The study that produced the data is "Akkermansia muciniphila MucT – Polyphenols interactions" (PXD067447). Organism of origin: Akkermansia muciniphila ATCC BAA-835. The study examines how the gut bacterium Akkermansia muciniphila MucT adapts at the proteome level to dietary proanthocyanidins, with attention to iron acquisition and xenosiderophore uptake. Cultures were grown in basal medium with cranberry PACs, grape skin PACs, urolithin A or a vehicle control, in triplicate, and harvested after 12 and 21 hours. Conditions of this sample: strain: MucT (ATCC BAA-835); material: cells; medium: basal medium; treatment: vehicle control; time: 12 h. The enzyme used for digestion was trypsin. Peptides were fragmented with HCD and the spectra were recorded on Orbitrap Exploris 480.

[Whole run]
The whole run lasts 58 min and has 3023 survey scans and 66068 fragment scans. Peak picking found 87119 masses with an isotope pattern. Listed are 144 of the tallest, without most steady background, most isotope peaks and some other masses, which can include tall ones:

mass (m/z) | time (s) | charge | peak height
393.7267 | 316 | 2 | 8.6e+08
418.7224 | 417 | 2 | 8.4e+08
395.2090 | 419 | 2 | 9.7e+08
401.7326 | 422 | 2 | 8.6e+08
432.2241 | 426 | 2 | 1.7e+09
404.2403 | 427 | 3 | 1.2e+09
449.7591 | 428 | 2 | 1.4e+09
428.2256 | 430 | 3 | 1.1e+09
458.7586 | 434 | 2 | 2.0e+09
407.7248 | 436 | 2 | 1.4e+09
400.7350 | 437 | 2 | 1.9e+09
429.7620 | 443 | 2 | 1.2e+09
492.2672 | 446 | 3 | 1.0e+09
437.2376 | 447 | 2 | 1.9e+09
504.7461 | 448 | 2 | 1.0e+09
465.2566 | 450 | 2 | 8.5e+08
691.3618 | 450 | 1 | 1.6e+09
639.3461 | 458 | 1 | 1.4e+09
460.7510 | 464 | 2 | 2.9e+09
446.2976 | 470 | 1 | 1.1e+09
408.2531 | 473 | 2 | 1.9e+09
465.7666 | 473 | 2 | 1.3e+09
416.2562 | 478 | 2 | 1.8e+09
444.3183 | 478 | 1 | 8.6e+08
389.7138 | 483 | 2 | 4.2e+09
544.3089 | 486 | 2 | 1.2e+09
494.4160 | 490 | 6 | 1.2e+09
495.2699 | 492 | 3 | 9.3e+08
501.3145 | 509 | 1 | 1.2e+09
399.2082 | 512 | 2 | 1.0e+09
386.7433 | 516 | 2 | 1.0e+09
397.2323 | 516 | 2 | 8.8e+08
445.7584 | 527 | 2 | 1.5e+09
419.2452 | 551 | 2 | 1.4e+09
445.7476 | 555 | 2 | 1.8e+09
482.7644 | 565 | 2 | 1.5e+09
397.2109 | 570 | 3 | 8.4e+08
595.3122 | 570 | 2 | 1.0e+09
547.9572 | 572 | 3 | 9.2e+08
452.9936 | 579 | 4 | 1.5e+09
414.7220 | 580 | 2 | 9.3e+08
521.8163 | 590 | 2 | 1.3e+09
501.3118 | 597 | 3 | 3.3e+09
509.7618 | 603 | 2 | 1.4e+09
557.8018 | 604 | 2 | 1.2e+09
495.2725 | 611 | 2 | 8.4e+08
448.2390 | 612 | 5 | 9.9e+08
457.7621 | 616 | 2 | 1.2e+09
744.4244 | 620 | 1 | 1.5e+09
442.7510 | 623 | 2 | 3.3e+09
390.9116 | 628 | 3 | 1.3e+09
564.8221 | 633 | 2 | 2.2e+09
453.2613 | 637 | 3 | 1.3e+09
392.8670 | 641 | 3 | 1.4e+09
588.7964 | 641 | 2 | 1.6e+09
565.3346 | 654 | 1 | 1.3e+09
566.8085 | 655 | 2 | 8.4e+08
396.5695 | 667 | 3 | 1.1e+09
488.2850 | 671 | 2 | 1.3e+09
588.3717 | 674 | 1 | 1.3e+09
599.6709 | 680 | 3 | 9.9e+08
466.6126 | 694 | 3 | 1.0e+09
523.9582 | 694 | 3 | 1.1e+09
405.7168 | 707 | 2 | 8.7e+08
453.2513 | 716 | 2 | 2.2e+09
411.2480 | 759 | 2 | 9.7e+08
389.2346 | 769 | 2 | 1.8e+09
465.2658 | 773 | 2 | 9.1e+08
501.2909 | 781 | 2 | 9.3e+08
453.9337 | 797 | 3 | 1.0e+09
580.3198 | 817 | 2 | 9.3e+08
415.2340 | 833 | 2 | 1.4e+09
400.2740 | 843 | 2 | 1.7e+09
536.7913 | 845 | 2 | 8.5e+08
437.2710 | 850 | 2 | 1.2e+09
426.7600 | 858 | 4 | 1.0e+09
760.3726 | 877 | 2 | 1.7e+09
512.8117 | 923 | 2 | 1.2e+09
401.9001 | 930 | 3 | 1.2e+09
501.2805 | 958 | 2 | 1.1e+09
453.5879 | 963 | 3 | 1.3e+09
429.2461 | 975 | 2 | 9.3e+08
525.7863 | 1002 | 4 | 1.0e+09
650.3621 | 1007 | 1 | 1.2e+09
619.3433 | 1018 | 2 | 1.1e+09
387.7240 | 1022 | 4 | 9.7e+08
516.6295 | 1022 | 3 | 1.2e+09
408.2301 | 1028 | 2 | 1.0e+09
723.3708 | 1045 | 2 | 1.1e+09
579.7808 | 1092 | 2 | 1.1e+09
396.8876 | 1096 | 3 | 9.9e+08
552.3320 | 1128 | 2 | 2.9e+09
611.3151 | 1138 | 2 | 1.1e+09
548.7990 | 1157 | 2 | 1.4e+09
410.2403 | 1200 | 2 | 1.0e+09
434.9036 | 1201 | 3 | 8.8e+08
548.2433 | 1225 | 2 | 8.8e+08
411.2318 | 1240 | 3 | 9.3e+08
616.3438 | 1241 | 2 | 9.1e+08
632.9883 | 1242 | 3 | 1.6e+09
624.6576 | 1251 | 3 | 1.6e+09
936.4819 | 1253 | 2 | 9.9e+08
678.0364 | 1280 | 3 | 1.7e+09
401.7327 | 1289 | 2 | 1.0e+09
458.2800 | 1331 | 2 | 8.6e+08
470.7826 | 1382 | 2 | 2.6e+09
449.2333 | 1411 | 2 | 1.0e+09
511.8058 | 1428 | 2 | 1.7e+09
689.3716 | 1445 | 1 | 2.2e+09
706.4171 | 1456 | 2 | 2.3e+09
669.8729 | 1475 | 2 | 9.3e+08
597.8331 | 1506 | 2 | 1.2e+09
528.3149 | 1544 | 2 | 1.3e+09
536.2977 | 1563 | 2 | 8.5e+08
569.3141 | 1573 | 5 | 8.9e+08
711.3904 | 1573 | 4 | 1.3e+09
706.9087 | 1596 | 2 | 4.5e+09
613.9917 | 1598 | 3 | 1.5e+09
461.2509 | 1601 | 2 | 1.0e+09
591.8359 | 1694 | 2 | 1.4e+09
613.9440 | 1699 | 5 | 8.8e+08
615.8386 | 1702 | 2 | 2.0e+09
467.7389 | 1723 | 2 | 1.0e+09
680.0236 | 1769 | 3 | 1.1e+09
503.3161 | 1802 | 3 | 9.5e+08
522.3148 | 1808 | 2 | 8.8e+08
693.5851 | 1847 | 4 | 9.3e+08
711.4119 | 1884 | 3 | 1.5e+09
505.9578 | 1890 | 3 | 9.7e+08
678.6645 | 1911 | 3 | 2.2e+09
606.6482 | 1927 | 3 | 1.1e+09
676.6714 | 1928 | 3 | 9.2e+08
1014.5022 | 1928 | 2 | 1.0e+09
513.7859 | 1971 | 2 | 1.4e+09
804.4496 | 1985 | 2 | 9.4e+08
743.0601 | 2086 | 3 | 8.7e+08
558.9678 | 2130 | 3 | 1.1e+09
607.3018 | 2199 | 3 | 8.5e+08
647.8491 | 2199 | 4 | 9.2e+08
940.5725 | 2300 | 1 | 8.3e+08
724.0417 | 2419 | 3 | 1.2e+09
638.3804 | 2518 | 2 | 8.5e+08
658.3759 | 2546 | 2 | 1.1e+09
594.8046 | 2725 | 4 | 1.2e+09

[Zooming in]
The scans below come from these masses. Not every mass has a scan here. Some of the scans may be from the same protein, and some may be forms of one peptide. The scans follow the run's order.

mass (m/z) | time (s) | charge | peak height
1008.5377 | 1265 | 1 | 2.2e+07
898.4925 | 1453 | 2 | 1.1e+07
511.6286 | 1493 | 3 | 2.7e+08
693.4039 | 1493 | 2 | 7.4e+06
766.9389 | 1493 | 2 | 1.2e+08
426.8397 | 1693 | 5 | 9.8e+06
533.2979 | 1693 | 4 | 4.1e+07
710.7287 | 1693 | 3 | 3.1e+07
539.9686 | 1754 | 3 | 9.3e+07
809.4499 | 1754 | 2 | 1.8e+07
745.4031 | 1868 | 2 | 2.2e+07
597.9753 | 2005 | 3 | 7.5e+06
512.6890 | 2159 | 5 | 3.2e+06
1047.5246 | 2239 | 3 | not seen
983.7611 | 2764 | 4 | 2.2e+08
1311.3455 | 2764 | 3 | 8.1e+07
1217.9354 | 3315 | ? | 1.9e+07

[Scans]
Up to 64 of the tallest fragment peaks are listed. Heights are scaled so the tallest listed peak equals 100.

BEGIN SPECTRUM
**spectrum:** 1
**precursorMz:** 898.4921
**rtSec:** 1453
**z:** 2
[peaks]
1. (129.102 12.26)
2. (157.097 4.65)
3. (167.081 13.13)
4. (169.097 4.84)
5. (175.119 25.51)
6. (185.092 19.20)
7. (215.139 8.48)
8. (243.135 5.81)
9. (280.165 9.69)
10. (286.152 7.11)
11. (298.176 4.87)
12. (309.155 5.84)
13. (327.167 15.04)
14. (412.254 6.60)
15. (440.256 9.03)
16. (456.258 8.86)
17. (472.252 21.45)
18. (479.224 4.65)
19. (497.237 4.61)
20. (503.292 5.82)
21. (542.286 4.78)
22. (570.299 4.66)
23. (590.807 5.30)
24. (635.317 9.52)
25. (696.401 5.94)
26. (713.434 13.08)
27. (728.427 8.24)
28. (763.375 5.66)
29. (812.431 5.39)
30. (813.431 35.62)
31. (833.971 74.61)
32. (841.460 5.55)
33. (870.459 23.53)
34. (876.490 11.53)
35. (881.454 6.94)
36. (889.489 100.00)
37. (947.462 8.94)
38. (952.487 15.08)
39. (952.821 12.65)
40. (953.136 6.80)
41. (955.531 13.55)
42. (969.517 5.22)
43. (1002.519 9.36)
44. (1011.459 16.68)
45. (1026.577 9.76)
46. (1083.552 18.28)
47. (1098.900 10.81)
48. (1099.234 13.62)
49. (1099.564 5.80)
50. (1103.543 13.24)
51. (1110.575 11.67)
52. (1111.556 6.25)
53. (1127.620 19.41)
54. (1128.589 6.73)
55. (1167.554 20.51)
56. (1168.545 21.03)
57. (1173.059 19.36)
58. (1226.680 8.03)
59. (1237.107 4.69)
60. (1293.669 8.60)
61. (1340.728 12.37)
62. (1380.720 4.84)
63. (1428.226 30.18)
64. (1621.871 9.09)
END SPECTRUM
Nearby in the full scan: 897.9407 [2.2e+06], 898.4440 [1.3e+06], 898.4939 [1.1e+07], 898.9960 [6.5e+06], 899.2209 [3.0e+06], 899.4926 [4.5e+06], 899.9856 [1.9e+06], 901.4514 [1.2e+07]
Assignments: 175.119 is y1; 280.165 is int. PIS-H2O; 286.152 is y2-NH3; 298.176 is int. PIS; 456.258 is b4; 503.292 is y4; 542.286 is b11(2+); 570.299 is b5; 590.807 is b12(2+); 696.401 is y6-NH3; 713.434 is y6; 833.971 is y16(2+); 841.460 is b8; 881.454 is b9-NH3; 889.489 is prec-H2O(2+); 952.487 is b10-NH3; 955.531 is y9; 969.517 is b10; 1026.577 is y10; 1083.552 is b11; 1110.575 is y11-NH3; 1127.620 is y11; 1226.680 is y12; 1293.669 is b13; 1340.728 is y13; 1380.720 is b14; 1621.871 is b16
Ranking:
* EGLRNVTAGANPISLQR	99%
Source protein: Chaperonin GroEL (groEL, B2UKV8)

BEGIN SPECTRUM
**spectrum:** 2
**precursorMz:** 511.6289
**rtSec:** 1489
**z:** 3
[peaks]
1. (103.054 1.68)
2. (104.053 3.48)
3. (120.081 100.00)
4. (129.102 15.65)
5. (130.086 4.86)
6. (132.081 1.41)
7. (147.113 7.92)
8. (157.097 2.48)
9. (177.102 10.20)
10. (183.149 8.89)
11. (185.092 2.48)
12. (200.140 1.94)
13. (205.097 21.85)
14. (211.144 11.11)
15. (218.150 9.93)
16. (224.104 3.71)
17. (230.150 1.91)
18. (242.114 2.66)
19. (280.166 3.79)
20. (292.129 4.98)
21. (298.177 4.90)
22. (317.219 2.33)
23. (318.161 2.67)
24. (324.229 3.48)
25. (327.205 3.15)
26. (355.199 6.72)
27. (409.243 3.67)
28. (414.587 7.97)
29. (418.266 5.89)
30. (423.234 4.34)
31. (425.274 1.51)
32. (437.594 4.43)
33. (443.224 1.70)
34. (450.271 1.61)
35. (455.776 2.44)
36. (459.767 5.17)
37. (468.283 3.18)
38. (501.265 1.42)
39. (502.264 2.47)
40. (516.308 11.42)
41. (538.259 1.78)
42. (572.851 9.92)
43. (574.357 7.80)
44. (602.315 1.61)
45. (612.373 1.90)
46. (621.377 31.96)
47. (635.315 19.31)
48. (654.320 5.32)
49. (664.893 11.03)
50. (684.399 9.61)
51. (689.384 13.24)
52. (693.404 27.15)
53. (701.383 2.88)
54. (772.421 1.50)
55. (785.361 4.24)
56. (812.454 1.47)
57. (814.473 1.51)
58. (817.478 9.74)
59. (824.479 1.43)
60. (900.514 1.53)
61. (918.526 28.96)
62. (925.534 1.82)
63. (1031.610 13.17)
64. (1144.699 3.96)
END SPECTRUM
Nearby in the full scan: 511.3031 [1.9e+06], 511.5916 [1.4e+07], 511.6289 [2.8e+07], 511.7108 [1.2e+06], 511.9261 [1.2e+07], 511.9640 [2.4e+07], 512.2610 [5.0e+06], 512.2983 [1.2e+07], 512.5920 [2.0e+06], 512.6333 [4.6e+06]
Assignments: 120.081 is immonium F; 129.102 is y1-H2O; 130.086 is y1-NH3; 147.113 is y1; 157.097 is int. GV; 177.102 is a2; 183.149 is int. PL-CO; 185.092 is int. SP; 200.140 is y2-H2O; 205.097 is b2; 211.144 is int. PL; 218.150 is y2; 224.104 is int. GSP-H2O; 230.150 is int. TK; 242.114 is int. GSP; 280.166 is int. SPL-H2O; 292.129 is b3; 298.177 is int. SPL; 317.219 is y3; 324.229 is int. PLI; 355.199 is int. GSPL; 409.243 is y8(2+); 414.587 is y12(3+); 418.266 is y4; 425.274 is int. PLIT; 459.767 is y9(2+); 502.264 is b5; 516.308 is y10(2+); 572.851 is y11(2+); 574.357 is y6; 612.373 is y12-H2O(2+); 621.377 is y12(2+); 664.893 is y13(2+); 684.399 is y14-H2O(2+); 689.384 is y7; 693.404 is y14(2+); 817.478 is y8; 900.514 is y9-H2O; 918.526 is y9; 1031.610 is y10; 1144.699 is y11
Ranking:
* FGSPLITKDGVTVAK	99%
Source protein: Chaperonin GroEL (groEL, B2UKV8)
Another precursor seems to contribute: NAKEPNMLPDTFR [z=3] - 423.234 is y3; 443.224 is b4; 538.259 is y4; 635.315 is y5; 654.320 is b6; 785.361 is b7

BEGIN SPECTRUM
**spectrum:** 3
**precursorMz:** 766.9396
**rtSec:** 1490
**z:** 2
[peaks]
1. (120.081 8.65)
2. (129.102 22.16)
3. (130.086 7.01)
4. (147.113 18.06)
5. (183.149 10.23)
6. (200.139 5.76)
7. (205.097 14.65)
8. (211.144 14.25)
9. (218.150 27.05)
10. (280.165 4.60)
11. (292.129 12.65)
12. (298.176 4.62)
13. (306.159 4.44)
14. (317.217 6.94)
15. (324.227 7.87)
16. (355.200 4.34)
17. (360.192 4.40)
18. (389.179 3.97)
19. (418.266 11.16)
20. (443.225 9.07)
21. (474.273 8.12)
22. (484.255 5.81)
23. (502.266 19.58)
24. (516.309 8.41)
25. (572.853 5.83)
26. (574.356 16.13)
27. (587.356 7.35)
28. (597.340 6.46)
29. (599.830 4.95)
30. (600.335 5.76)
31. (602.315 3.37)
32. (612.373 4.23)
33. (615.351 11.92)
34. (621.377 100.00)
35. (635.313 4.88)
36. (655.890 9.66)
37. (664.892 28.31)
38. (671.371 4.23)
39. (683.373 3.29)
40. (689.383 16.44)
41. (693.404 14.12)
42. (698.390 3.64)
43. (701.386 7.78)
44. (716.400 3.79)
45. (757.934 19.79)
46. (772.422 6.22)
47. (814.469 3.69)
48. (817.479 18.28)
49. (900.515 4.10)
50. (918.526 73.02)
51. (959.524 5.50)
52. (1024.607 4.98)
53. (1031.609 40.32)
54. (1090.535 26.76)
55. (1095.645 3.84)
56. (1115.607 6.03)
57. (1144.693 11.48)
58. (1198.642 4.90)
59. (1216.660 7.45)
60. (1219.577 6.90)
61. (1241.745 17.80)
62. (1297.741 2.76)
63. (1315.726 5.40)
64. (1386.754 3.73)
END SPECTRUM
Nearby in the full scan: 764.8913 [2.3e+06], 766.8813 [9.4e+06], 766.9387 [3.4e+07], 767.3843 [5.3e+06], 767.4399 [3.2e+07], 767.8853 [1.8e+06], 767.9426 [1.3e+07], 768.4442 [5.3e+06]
The same neutral mass as scan 2, in a different charge state and at about the same time. Shared peaks include that scan's y9, y10, y10(2+), y11, y11(2+), y12(2+), y13(2+) and y14(2+).
Assignments: 120.081 is immonium F; 129.102 is y1-H2O; 130.086 is y1-NH3; 147.113 is y1; 183.149 is int. PL-CO; 200.139 is y2-H2O; 205.097 is b2; 211.144 is int. PL; 218.150 is y2; 280.165 is int. SPL-H2O; 292.129 is b3; 298.176 is int. SPL; 317.217 is y3; 324.227 is int. PLI; 355.200 is int. GSPL; 389.179 is b4; 418.266 is y4; 474.273 is a5; 484.255 is b5-H2O; 502.266 is b5; 516.309 is y10(2+); 572.853 is y11(2+); 574.356 is y6; 587.356 is a6; 597.340 is b6-H2O; 599.830 is b12-H2O(2+); 600.335 is b12-H2O(2+) 13C; 612.373 is y12-H2O(2+); 615.351 is b6; 621.377 is y12(2+); 655.890 is y13-H2O(2+); 664.892 is y13(2+); 671.371 is y7-H2O; 689.383 is y7; 693.404 is y14(2+); 698.390 is b7-H2O; 716.400 is b7; 757.934 is prec-H2O(2+); 817.479 is y8; 900.515 is y9-H2O; 918.526 is y9; 959.524 is b9; 1031.609 is y10; 1115.607 is b11; 1144.693 is y11; 1198.642 is b12-H2O; 1216.660 is b12; 1241.745 is y12; 1315.726 is b13; 1386.754 is b14
Ranking:
* FGSPLITKDGVTVAK	99%
Source protein: Chaperonin GroEL (groEL, B2UKV8)
Another precursor seems to contribute: NAKEPNMLPDTFR [z=2] - 443.225 is b4; 635.313 is y5; 1090.535 is y9; 1219.577 is y10

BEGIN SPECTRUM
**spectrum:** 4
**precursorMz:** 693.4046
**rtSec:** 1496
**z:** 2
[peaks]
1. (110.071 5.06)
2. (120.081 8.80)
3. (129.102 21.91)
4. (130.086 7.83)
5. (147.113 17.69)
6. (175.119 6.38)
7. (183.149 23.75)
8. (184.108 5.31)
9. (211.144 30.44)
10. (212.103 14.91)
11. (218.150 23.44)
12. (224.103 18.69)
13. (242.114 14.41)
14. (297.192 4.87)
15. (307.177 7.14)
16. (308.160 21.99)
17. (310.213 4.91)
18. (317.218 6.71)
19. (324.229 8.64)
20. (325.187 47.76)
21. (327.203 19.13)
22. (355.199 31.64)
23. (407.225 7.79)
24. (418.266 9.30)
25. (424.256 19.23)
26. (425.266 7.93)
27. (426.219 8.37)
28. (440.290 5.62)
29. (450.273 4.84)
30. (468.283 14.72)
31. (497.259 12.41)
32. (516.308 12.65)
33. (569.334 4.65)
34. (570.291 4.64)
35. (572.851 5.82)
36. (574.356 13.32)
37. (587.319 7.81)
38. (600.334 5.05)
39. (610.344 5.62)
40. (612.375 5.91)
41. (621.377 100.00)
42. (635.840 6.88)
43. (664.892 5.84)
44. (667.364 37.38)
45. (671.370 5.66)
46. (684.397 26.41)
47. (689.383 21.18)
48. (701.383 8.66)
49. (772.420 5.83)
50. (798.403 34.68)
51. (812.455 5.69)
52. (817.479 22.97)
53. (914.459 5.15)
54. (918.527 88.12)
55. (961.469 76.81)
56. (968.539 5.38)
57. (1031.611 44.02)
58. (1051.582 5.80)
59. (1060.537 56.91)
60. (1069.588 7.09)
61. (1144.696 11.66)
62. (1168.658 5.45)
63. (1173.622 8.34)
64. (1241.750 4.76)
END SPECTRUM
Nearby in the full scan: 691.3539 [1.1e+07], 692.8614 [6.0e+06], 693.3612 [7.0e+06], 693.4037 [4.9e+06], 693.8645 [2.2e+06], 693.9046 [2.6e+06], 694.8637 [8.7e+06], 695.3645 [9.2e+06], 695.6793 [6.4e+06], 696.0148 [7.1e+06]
Against scan 3, this peptide measures about 147.07 Da lighter. The two peak together, so the shorter may have broken off the longer in the ion source. Recurring here: that scan's y9, y10, y10(2+), y11, y11(2+), y12, y12(2+) and y13(2+). Moved by the same mass: that scan's b4 to 242.114 (b3 here), b5 to 355.199 (b4 here), b6 to 468.283 (b5 here), b7 to 569.334 (b6 here), b9 to 812.455 (b8 here).
Assignments: 129.102 is y1-H2O; 130.086 is y1-NH3; 147.113 is y1; 183.149 is int. PL-CO; 211.144 is int. PL; 218.150 is y2; 224.103 is b3-H2O; 242.114 is b3; 317.218 is y3; 324.229 is int. PLI; 327.203 is a4; 355.199 is b4; 418.266 is y4; 440.290 is a5; 450.273 is b5-H2O; 468.283 is b5; 516.308 is y10(2+); 569.334 is b6; 572.851 is y11(2+); 574.356 is y6; 612.375 is y12-H2O(2+); 621.377 is y12(2+); 664.892 is y13(2+); 671.370 is y7-H2O; 684.397 is prec-H2O(2+); 689.383 is y7; 812.455 is b8; 817.479 is y8; 918.527 is y9; 968.539 is b10; 1031.611 is y10; 1051.582 is b11-H2O; 1069.588 is b11; 1144.696 is y11; 1168.658 is b12; 1241.750 is y12
Ranking:
* GSPLITKDGVTVAK	99%
Source protein: Chaperonin GroEL (groEL, B2UKV8)

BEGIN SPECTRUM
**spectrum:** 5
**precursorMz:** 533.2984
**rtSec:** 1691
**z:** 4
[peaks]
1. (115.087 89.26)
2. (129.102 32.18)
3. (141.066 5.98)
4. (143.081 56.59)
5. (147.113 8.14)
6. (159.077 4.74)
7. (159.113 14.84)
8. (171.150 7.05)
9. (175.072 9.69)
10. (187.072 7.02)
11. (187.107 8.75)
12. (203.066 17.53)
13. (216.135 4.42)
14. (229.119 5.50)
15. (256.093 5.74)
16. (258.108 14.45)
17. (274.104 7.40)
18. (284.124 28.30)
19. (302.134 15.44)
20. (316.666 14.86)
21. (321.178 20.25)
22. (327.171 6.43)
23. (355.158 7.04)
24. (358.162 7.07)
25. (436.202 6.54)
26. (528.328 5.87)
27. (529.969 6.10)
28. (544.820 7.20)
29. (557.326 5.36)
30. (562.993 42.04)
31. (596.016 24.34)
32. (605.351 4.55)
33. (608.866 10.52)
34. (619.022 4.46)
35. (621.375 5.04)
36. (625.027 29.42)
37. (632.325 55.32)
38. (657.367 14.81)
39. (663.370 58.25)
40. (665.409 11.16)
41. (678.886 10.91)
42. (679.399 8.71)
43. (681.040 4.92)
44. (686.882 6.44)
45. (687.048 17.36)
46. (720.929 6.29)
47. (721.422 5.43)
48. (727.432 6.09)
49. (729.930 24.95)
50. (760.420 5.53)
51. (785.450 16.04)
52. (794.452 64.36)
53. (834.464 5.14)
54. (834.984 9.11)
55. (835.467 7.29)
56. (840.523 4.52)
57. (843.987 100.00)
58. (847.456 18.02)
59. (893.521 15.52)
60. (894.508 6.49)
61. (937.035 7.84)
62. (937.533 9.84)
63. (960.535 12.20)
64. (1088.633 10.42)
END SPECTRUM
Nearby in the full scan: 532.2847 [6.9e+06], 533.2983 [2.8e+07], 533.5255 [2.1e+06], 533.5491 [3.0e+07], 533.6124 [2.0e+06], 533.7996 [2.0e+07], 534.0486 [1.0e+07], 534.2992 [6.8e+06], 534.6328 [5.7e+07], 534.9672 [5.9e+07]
Assignments: 115.087 is a2; 129.102 is y1-H2O; 143.081 is b2; 147.113 is y1; 159.077 is int. AD-CO; 159.113 is int. SV-CO; 175.072 is int. SS; 187.072 is int. AD; 187.107 is int. SV; 203.066 is int. DS; 216.135 is y2-H2O; 229.119 is int. VE; 256.093 is int. ADS-H2O; 258.108 is b3; 274.104 is int. ADS; 284.124 is int. DSV-H2O; 302.134 is int. DSV; 316.666 is y6(2+); 321.178 is y3; 358.162 is int. VEE; 436.202 is y4; 529.969 is y14(3+); 544.820 is y10(2+); 562.993 is y15(3+); 596.016 is y16(3+); 608.866 is y11(2+); 625.027 is y17(3+); 632.325 is y6; 663.370 is y18(3+); 665.409 is y12(2+); 687.048 is y19(3+); 720.929 is y13-H2O(2+); 721.422 is y13-NH3(2+); 729.930 is y13(2+); 760.420 is y7; 785.450 is y14-H2O(2+); 794.452 is y14(2+); 834.984 is y15-H2O(2+); 835.467 is y15-NH3(2+); 843.987 is y15(2+); 847.456 is y8; 893.521 is y16(2+); 937.035 is y17(2+); 937.533 is y17(2+) 13C; 960.535 is y9; 1088.633 is y10
Ranking:
* AADSVVEELKKISKPVDSSK	99%
Source protein: Chaperonin GroEL (groEL, B2UKV8)

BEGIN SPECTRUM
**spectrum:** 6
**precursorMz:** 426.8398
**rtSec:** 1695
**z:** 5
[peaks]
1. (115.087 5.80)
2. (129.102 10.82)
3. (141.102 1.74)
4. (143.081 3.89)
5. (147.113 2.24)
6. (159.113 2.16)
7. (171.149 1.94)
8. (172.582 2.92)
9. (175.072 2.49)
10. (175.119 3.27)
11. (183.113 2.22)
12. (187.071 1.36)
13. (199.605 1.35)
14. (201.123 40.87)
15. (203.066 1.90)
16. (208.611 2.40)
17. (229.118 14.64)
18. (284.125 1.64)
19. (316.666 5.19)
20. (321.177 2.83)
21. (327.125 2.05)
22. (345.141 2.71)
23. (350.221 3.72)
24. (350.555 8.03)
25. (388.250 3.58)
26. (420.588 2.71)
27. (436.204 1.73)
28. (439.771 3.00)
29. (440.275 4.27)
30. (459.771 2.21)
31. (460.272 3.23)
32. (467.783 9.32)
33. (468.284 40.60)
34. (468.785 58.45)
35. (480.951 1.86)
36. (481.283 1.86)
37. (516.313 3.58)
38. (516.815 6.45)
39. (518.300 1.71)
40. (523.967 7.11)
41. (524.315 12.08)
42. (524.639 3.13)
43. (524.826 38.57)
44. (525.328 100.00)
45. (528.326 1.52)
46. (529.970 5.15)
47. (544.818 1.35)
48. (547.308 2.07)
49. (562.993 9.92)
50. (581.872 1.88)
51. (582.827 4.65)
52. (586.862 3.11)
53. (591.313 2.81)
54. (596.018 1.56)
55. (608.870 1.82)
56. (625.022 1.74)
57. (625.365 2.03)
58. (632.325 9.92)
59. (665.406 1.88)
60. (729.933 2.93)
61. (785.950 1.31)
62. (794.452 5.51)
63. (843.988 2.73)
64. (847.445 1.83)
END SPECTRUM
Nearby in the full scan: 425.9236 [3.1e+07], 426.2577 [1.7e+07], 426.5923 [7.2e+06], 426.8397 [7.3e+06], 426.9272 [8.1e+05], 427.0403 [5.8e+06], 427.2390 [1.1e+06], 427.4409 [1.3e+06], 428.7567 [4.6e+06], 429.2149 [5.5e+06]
Same neutral mass as scan 5, at another charge and at about the same time. Recurring here: scan 5's y12(2+), y13(2+), y14(2+), y14(3+), y15(2+), y15(3+), y16(3+) and y17(3+).
Assignments: 115.087 is a2; 129.102 is y1-H2O; 143.081 is b2; 147.113 is y1; 316.666 is y6(2+); 321.177 is y3; 327.125 is b4-H2O; 345.141 is b4; 436.204 is y4; 529.970 is y14(3+); 544.818 is y10(2+); 562.993 is y15(3+); 596.018 is y16(3+); 608.870 is y11(2+); 625.022 is y17(3+); 632.325 is y6; 665.406 is y12(2+); 729.933 is y13(2+); 794.452 is y14(2+); 843.988 is y15(2+); 847.445 is y8
Ranking:
* AADSVVEELKKISKPVDSSK	90%
Source protein: Chaperonin GroEL (groEL, B2UKV8)

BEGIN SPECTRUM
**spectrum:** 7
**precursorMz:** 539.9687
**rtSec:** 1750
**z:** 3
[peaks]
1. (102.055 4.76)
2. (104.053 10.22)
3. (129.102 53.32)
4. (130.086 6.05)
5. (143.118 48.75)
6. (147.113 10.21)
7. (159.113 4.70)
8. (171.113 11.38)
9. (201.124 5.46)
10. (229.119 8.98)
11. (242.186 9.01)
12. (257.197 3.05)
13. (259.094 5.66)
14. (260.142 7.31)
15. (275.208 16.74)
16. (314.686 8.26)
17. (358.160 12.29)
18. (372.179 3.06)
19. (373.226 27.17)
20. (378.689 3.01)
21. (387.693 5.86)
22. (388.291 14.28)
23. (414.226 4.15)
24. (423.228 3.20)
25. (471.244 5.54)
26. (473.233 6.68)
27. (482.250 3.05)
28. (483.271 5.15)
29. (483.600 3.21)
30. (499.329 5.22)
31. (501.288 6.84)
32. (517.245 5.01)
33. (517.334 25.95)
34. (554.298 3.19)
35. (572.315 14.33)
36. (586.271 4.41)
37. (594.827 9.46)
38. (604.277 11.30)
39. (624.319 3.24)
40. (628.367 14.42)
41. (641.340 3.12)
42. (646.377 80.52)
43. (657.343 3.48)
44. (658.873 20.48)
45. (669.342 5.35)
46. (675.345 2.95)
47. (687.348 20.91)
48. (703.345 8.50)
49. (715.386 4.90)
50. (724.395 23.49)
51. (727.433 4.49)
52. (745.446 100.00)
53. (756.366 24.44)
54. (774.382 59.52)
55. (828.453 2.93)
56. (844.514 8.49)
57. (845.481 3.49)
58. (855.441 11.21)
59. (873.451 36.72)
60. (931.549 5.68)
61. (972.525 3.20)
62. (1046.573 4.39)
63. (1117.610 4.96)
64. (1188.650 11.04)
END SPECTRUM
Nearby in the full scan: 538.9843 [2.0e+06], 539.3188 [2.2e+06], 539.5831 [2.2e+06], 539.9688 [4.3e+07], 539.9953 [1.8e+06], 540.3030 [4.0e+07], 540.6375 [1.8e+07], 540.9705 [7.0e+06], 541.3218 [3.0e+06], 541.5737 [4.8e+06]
Assignments: 102.055 is immonium E; 104.053 is immonium M; 129.102 is y1-H2O; 130.086 is y1-NH3; 143.118 is a2; 147.113 is y1; 171.113 is b2; 201.124 is int. VE-CO; 229.119 is int. VE; 242.186 is int. LK; 257.197 is y2-H2O; 259.094 is int. EE; 260.142 is int. MK; 275.208 is y2; 314.686 is y5-H2O(2+); 358.160 is int. VEE; 372.179 is int. EEL; 373.226 is y6(2+); 378.689 is b8-H2O(2+); 387.693 is b8(2+); 388.291 is y3; 471.244 is int. VEEL; 483.271 is b5-H2O; 499.329 is y4-H2O; 501.288 is b5; 517.334 is y4; 594.827 is y11(2+); 628.367 is y5-H2O; 646.377 is y5; 658.873 is y12(2+); 669.342 is b7-H2O; 687.348 is b7; 715.386 is y13-H2O(2+); 724.395 is y13(2+); 727.433 is y6-H2O; 745.446 is y6; 756.366 is b8-H2O; 774.382 is b8; 844.514 is y7; 855.441 is b9-H2O; 873.451 is b9; 931.549 is y8; 972.525 is b10; 1046.573 is y9; 1117.610 is y10; 1188.650 is y11
Ranking:
* GIMKAADSVVEELKK	99%
Source protein: Chaperonin GroEL (groEL, B2UKV8)

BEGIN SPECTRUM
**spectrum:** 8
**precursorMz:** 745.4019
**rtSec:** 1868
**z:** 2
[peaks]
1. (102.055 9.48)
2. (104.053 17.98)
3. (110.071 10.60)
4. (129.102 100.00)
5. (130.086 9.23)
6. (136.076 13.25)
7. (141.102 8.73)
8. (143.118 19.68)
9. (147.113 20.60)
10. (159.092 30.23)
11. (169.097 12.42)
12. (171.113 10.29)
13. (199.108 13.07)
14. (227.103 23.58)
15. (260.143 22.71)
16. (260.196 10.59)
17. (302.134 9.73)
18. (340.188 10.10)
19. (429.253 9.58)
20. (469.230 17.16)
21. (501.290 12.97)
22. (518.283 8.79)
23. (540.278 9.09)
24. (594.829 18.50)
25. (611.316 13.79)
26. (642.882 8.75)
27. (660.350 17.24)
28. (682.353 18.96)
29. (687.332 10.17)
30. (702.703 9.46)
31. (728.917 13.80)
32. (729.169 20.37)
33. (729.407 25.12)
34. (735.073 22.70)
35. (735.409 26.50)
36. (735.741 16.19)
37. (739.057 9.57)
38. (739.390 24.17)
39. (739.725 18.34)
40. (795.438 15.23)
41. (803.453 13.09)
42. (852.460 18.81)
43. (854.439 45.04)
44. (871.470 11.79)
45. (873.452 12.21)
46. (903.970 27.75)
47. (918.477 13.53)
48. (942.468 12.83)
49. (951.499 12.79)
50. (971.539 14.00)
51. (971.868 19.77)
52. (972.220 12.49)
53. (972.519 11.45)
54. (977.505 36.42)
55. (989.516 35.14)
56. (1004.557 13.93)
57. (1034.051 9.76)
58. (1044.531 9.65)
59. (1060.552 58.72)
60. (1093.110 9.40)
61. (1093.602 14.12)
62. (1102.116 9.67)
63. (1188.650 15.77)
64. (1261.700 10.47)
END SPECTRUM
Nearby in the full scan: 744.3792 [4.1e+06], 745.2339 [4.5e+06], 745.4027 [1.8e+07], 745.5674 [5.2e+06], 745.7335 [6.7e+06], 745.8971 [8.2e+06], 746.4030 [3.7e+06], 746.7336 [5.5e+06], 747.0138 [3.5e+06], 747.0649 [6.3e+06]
Against scan 7, this peptide measures about 128.10 Da lighter. Shared peaks include scan 7's b2, b5, b9, b10 and y1. Moved by the same mass: scan 7's y3 to 260.196 (y2 here), y5 to 518.283 (y4 here), y8 to 803.453 (y7 here), y9 to 918.477 (y8 here), y10 to 989.516 (y9 here).
Assignments: 102.055 is immonium E; 104.053 is immonium M; 129.102 is y1-H2O; 130.086 is y1-NH3; 143.118 is a2; 147.113 is y1; 171.113 is b2; 260.196 is y2; 302.134 is int. DSV; 501.290 is b5; 518.283 is y4; 594.829 is y11(2+); 660.350 is y12(2+); 803.453 is y7; 873.452 is b9; 918.477 is y8; 972.519 is b10; 989.516 is y9; 1060.552 is y10; 1188.650 is y11
Ranking:
* GIMKAADSVVEELK	99%
Source protein: Chaperonin GroEL (groEL, B2UKV8)

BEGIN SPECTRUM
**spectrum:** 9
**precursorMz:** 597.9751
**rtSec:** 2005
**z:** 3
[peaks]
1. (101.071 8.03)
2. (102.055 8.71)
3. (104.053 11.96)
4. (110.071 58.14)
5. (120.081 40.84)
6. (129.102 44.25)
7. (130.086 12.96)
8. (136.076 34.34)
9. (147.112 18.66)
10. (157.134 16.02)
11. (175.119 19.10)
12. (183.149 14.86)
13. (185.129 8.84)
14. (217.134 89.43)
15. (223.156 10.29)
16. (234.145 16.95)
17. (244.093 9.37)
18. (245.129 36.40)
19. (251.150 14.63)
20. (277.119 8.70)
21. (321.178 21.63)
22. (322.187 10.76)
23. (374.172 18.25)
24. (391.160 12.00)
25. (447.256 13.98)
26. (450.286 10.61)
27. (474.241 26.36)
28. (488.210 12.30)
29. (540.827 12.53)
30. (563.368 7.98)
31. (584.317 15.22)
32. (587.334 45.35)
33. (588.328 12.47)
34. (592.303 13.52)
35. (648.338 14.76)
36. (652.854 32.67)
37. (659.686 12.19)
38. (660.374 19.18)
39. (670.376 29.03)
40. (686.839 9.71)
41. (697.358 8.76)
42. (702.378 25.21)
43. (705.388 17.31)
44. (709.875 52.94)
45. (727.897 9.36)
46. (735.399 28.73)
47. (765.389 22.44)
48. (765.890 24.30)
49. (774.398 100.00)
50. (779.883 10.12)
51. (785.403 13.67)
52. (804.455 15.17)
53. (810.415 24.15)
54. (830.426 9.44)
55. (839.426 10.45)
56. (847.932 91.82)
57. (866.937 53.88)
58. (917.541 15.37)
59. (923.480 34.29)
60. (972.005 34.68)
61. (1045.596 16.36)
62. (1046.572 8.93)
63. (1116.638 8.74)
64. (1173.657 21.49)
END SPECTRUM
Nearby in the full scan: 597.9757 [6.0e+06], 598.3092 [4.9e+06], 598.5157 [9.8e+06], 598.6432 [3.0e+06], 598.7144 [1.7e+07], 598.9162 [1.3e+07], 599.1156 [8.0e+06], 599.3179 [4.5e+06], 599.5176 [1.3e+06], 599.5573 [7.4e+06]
Assignments: 101.071 is immonium Q; 102.055 is immonium E; 104.053 is immonium M; 120.081 is immonium F; 129.102 is y1-H2O; 130.086 is y1-NH3; 147.112 is y1; 217.134 is a2; 234.145 is y2; 244.093 is int. EN; 245.129 is b2; 277.119 is int. FE; 321.178 is y3; 374.172 is b3; 391.160 is int. FEN; 488.210 is b4; 587.334 is y11(2+); 592.303 is prec-NH3(3+); 652.854 is y12(2+); 686.839 is b12(2+); 705.388 is y6; 709.875 is y13(2+); 765.389 is y14-H2O(2+); 765.890 is y14-NH3(2+); 774.398 is y14(2+); 779.883 is b14(2+); 804.455 is y7; 839.426 is y15-NH3(2+); 847.932 is y15(2+); 917.541 is y8; 1045.596 is y9; 1116.638 is y10; 1173.657 is y11
Ranking:
* PFENMGAQLVREVSSK	99%
Source protein: Chaperonin GroEL (groEL, B2UKV8)

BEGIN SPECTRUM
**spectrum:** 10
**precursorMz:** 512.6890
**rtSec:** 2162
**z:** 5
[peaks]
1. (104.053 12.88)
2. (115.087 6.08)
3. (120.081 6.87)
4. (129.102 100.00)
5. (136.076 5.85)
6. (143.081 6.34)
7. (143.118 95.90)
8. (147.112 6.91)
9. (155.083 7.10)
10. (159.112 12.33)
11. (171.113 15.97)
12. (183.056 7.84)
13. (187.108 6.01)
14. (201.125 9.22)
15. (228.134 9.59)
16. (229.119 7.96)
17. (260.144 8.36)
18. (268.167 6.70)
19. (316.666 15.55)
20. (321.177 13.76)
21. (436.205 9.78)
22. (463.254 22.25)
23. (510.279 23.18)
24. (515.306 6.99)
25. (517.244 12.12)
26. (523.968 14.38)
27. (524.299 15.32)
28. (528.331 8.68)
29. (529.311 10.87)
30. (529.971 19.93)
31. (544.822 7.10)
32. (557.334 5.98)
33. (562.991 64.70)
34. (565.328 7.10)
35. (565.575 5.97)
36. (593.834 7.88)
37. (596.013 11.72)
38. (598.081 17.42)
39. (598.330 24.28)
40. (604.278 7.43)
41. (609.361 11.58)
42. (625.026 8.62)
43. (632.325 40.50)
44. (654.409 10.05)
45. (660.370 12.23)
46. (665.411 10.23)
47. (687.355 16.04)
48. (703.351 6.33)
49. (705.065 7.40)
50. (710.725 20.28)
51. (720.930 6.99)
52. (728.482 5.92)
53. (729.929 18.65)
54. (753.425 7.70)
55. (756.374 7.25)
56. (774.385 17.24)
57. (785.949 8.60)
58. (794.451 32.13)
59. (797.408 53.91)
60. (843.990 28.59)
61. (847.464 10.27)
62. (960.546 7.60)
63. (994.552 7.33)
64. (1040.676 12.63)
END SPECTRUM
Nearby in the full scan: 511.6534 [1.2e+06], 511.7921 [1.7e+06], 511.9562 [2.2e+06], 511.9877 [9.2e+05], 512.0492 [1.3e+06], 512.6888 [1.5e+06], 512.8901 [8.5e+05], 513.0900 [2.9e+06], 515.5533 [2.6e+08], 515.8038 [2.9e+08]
Relative to scan 5, the neutral mass is about 429.24 Da heavier. The peaks in common include that scan's y12(2+), y13(2+), y14(2+), y14(3+), y15(2+), y15(3+), y16(3+) and y17(3+). Moved by the same mass: that scan's b3 to 687.355 (b7 here).
Assignments: 104.053 is immonium M; 115.087 is int. AA-CO; 129.102 is y1-H2O; 143.081 is int. AA; 143.118 is a2; 147.112 is y1; 159.112 is int. SV-CO; 171.113 is b2; 187.108 is int. SV; 201.125 is int. IS; 229.119 is int. VE; 260.144 is int. MK; 316.666 is y6(2+); 321.177 is y3; 436.205 is y4; 529.971 is y14(3+); 544.822 is y10(2+); 562.991 is y15(3+); 596.013 is y16(3+); 625.026 is y17(3+); 632.325 is y6; 665.411 is y12(2+); 687.355 is b7; 710.725 is y20(3+); 720.930 is y13-H2O(2+); 729.929 is y13(2+); 753.425 is y21(3+); 756.374 is b8-H2O; 774.385 is b8; 785.949 is y14-NH3(2+); 794.451 is y14(2+); 843.990 is y15(2+); 847.464 is y8; 960.546 is y9; 994.552 is y18(2+)
Ranking:
* GIMKAADSVVEELKKISKPVDSSK	99%
Source protein: Chaperonin GroEL (groEL, B2UKV8)

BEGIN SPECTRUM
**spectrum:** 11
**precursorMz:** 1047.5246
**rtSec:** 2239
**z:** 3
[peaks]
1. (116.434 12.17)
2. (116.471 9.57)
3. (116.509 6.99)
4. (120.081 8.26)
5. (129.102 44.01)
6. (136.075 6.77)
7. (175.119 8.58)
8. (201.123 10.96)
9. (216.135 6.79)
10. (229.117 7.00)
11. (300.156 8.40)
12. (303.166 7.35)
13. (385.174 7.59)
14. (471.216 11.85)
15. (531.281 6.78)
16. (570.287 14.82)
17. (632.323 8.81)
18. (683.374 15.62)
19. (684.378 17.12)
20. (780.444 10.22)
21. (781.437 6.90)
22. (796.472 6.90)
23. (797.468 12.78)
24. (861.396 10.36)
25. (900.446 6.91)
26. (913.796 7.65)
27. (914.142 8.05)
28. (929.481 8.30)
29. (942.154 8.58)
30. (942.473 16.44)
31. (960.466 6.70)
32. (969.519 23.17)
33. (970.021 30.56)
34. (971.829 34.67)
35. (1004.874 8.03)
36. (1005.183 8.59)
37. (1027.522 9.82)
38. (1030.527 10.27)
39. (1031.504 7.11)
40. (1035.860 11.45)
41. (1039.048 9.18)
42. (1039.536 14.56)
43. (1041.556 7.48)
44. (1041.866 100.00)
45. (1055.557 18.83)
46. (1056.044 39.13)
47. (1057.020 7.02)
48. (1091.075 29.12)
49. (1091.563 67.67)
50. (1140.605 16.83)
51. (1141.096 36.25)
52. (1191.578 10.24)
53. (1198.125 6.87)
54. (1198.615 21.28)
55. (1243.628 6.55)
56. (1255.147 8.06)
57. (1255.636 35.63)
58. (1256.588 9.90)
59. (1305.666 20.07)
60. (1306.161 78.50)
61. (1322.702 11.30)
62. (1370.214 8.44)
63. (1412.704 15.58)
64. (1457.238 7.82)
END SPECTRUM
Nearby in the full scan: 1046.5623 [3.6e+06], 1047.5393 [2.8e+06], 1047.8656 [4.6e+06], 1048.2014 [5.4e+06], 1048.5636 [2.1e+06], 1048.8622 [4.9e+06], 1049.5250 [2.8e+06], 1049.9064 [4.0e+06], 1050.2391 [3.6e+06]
Assignments: 136.075 is immonium Y; 175.119 is y1; 201.123 is a2; 229.117 is b2; 300.156 is int. EGL; 303.166 is int. SSK; 385.174 is b4-H2O; 531.281 is b5; 632.323 is b6; 780.444 is y14-H2O(2+); 861.396 is b8; 960.466 is b9; 969.519 is y18(2+); 970.021 is y18(2+) 13C; 1031.504 is b10; 1041.866 is prec-NH3(3+); 1055.557 is y20(2+); 1091.075 is y21(2+); 1140.605 is y22(2+); 1198.125 is y23(2+); 1255.147 is y24(2+); 1305.666 is y25(2+)
Ranking:
* EVSSKTNDVAGDGTTTATVLAESIYREGLR	90%
Source protein: Chaperonin GroEL (groEL, B2UKV8)

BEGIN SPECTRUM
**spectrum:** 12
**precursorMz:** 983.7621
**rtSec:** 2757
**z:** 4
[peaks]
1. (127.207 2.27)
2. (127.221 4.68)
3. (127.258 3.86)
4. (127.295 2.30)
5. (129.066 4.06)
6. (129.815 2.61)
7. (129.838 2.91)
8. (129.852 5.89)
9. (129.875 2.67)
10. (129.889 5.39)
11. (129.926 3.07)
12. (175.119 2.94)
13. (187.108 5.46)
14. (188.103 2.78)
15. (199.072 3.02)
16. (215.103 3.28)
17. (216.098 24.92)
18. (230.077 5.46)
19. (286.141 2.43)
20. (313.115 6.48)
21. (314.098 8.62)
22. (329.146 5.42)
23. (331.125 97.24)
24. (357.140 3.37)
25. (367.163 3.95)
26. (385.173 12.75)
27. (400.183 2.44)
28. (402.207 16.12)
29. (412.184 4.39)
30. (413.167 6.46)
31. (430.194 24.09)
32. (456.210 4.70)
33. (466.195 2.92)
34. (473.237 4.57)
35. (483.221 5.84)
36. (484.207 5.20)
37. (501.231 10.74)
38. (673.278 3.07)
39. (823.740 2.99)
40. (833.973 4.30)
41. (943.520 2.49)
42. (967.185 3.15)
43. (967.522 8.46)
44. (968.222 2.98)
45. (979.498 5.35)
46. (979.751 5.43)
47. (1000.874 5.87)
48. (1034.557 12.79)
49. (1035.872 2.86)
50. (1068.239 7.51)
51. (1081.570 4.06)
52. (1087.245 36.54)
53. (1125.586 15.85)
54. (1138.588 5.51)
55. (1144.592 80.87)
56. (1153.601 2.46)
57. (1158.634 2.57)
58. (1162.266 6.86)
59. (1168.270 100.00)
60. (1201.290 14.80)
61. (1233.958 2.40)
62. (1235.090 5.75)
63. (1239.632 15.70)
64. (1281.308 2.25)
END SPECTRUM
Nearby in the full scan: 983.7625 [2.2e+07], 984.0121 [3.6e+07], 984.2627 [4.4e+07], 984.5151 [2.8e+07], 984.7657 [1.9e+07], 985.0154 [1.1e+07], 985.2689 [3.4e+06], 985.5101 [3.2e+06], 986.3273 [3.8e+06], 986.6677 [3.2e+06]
Assignments: 129.066 is int. AG; 175.119 is y1; 187.108 is int. DV-CO; 188.103 is a2; 199.072 is b2-NH3; 215.103 is int. DV; 216.098 is b2; 230.077 is int. ND; 313.115 is b3-H2O; 314.098 is b3-NH3; 329.146 is int. NDV; 331.125 is b3; 400.183 is int. NDVA; 412.184 is b4-H2O; 413.167 is b4-NH3; 430.194 is b4; 473.237 is a5; 483.221 is b5-H2O; 484.207 is b5-NH3; 501.231 is b5; 673.278 is b7; 833.973 is y16(2+); 943.520 is y26(3+); 967.185 is y27(3+); 967.522 is y18-H2O(2+); 979.498 is prec-NH3(4+); 979.751 is prec-NH3(4+) 13C; 1000.874 is y28(3+); 1034.557 is y29(3+); 1035.872 is b31(3+); 1068.239 is y30(3+); 1087.245 is y31(3+); 1125.586 is y32(3+); 1144.592 is y33(3+); 1168.270 is y34(3+); 1201.290 is y35(3+); 1239.632 is y36(3+)
Ranking:
* TNDVAGDGTTTATVLAESIYREGLRNVTAGANPISLQR	90%
Source protein: Chaperonin GroEL (groEL, B2UKV8)

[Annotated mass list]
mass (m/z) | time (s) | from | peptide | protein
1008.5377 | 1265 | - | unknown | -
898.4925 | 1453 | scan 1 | EGLRNVTAGANPISLQR | groEL
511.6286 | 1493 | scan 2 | FGSPLITKDGVTVAK | groEL
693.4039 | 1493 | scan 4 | GSPLITKDGVTVAK | groEL
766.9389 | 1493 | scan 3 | FGSPLITKDGVTVAK | groEL
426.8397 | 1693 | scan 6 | AADSVVEELKKISKPVDSSK | groEL
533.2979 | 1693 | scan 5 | AADSVVEELKKISKPVDSSK | groEL
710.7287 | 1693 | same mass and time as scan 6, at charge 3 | AADSVVEELKKISKPVDSSK | groEL
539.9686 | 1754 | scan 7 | GIMKAADSVVEELKK | groEL
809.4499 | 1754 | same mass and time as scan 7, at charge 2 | GIMKAADSVVEELKK | groEL
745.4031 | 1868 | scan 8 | GIMKAADSVVEELK | groEL
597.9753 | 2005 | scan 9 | PFENMGAQLVREVSSK | groEL
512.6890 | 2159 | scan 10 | GIMKAADSVVEELKKISKPVDSSK | groEL
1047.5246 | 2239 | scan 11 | EVSSKTNDVAGDGTTTATVLAESIYREGLR | groEL
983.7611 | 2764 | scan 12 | TNDVAGDGTTTATVLAESIYREGLRNVTAGANPISLQR | groEL
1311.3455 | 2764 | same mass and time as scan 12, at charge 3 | TNDVAGDGTTTATVLAESIYREGLRNVTAGANPISLQR | groEL
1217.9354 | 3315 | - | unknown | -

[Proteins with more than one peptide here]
- Scans 1, 2, 3, 4, 5, 6, 7, 8, 9, 10, 11 and 12: 10 peptides of Chaperonin GroEL (groEL, B2UKV8). These scans cover residues 43-57 and 64-141 of its 550 residues.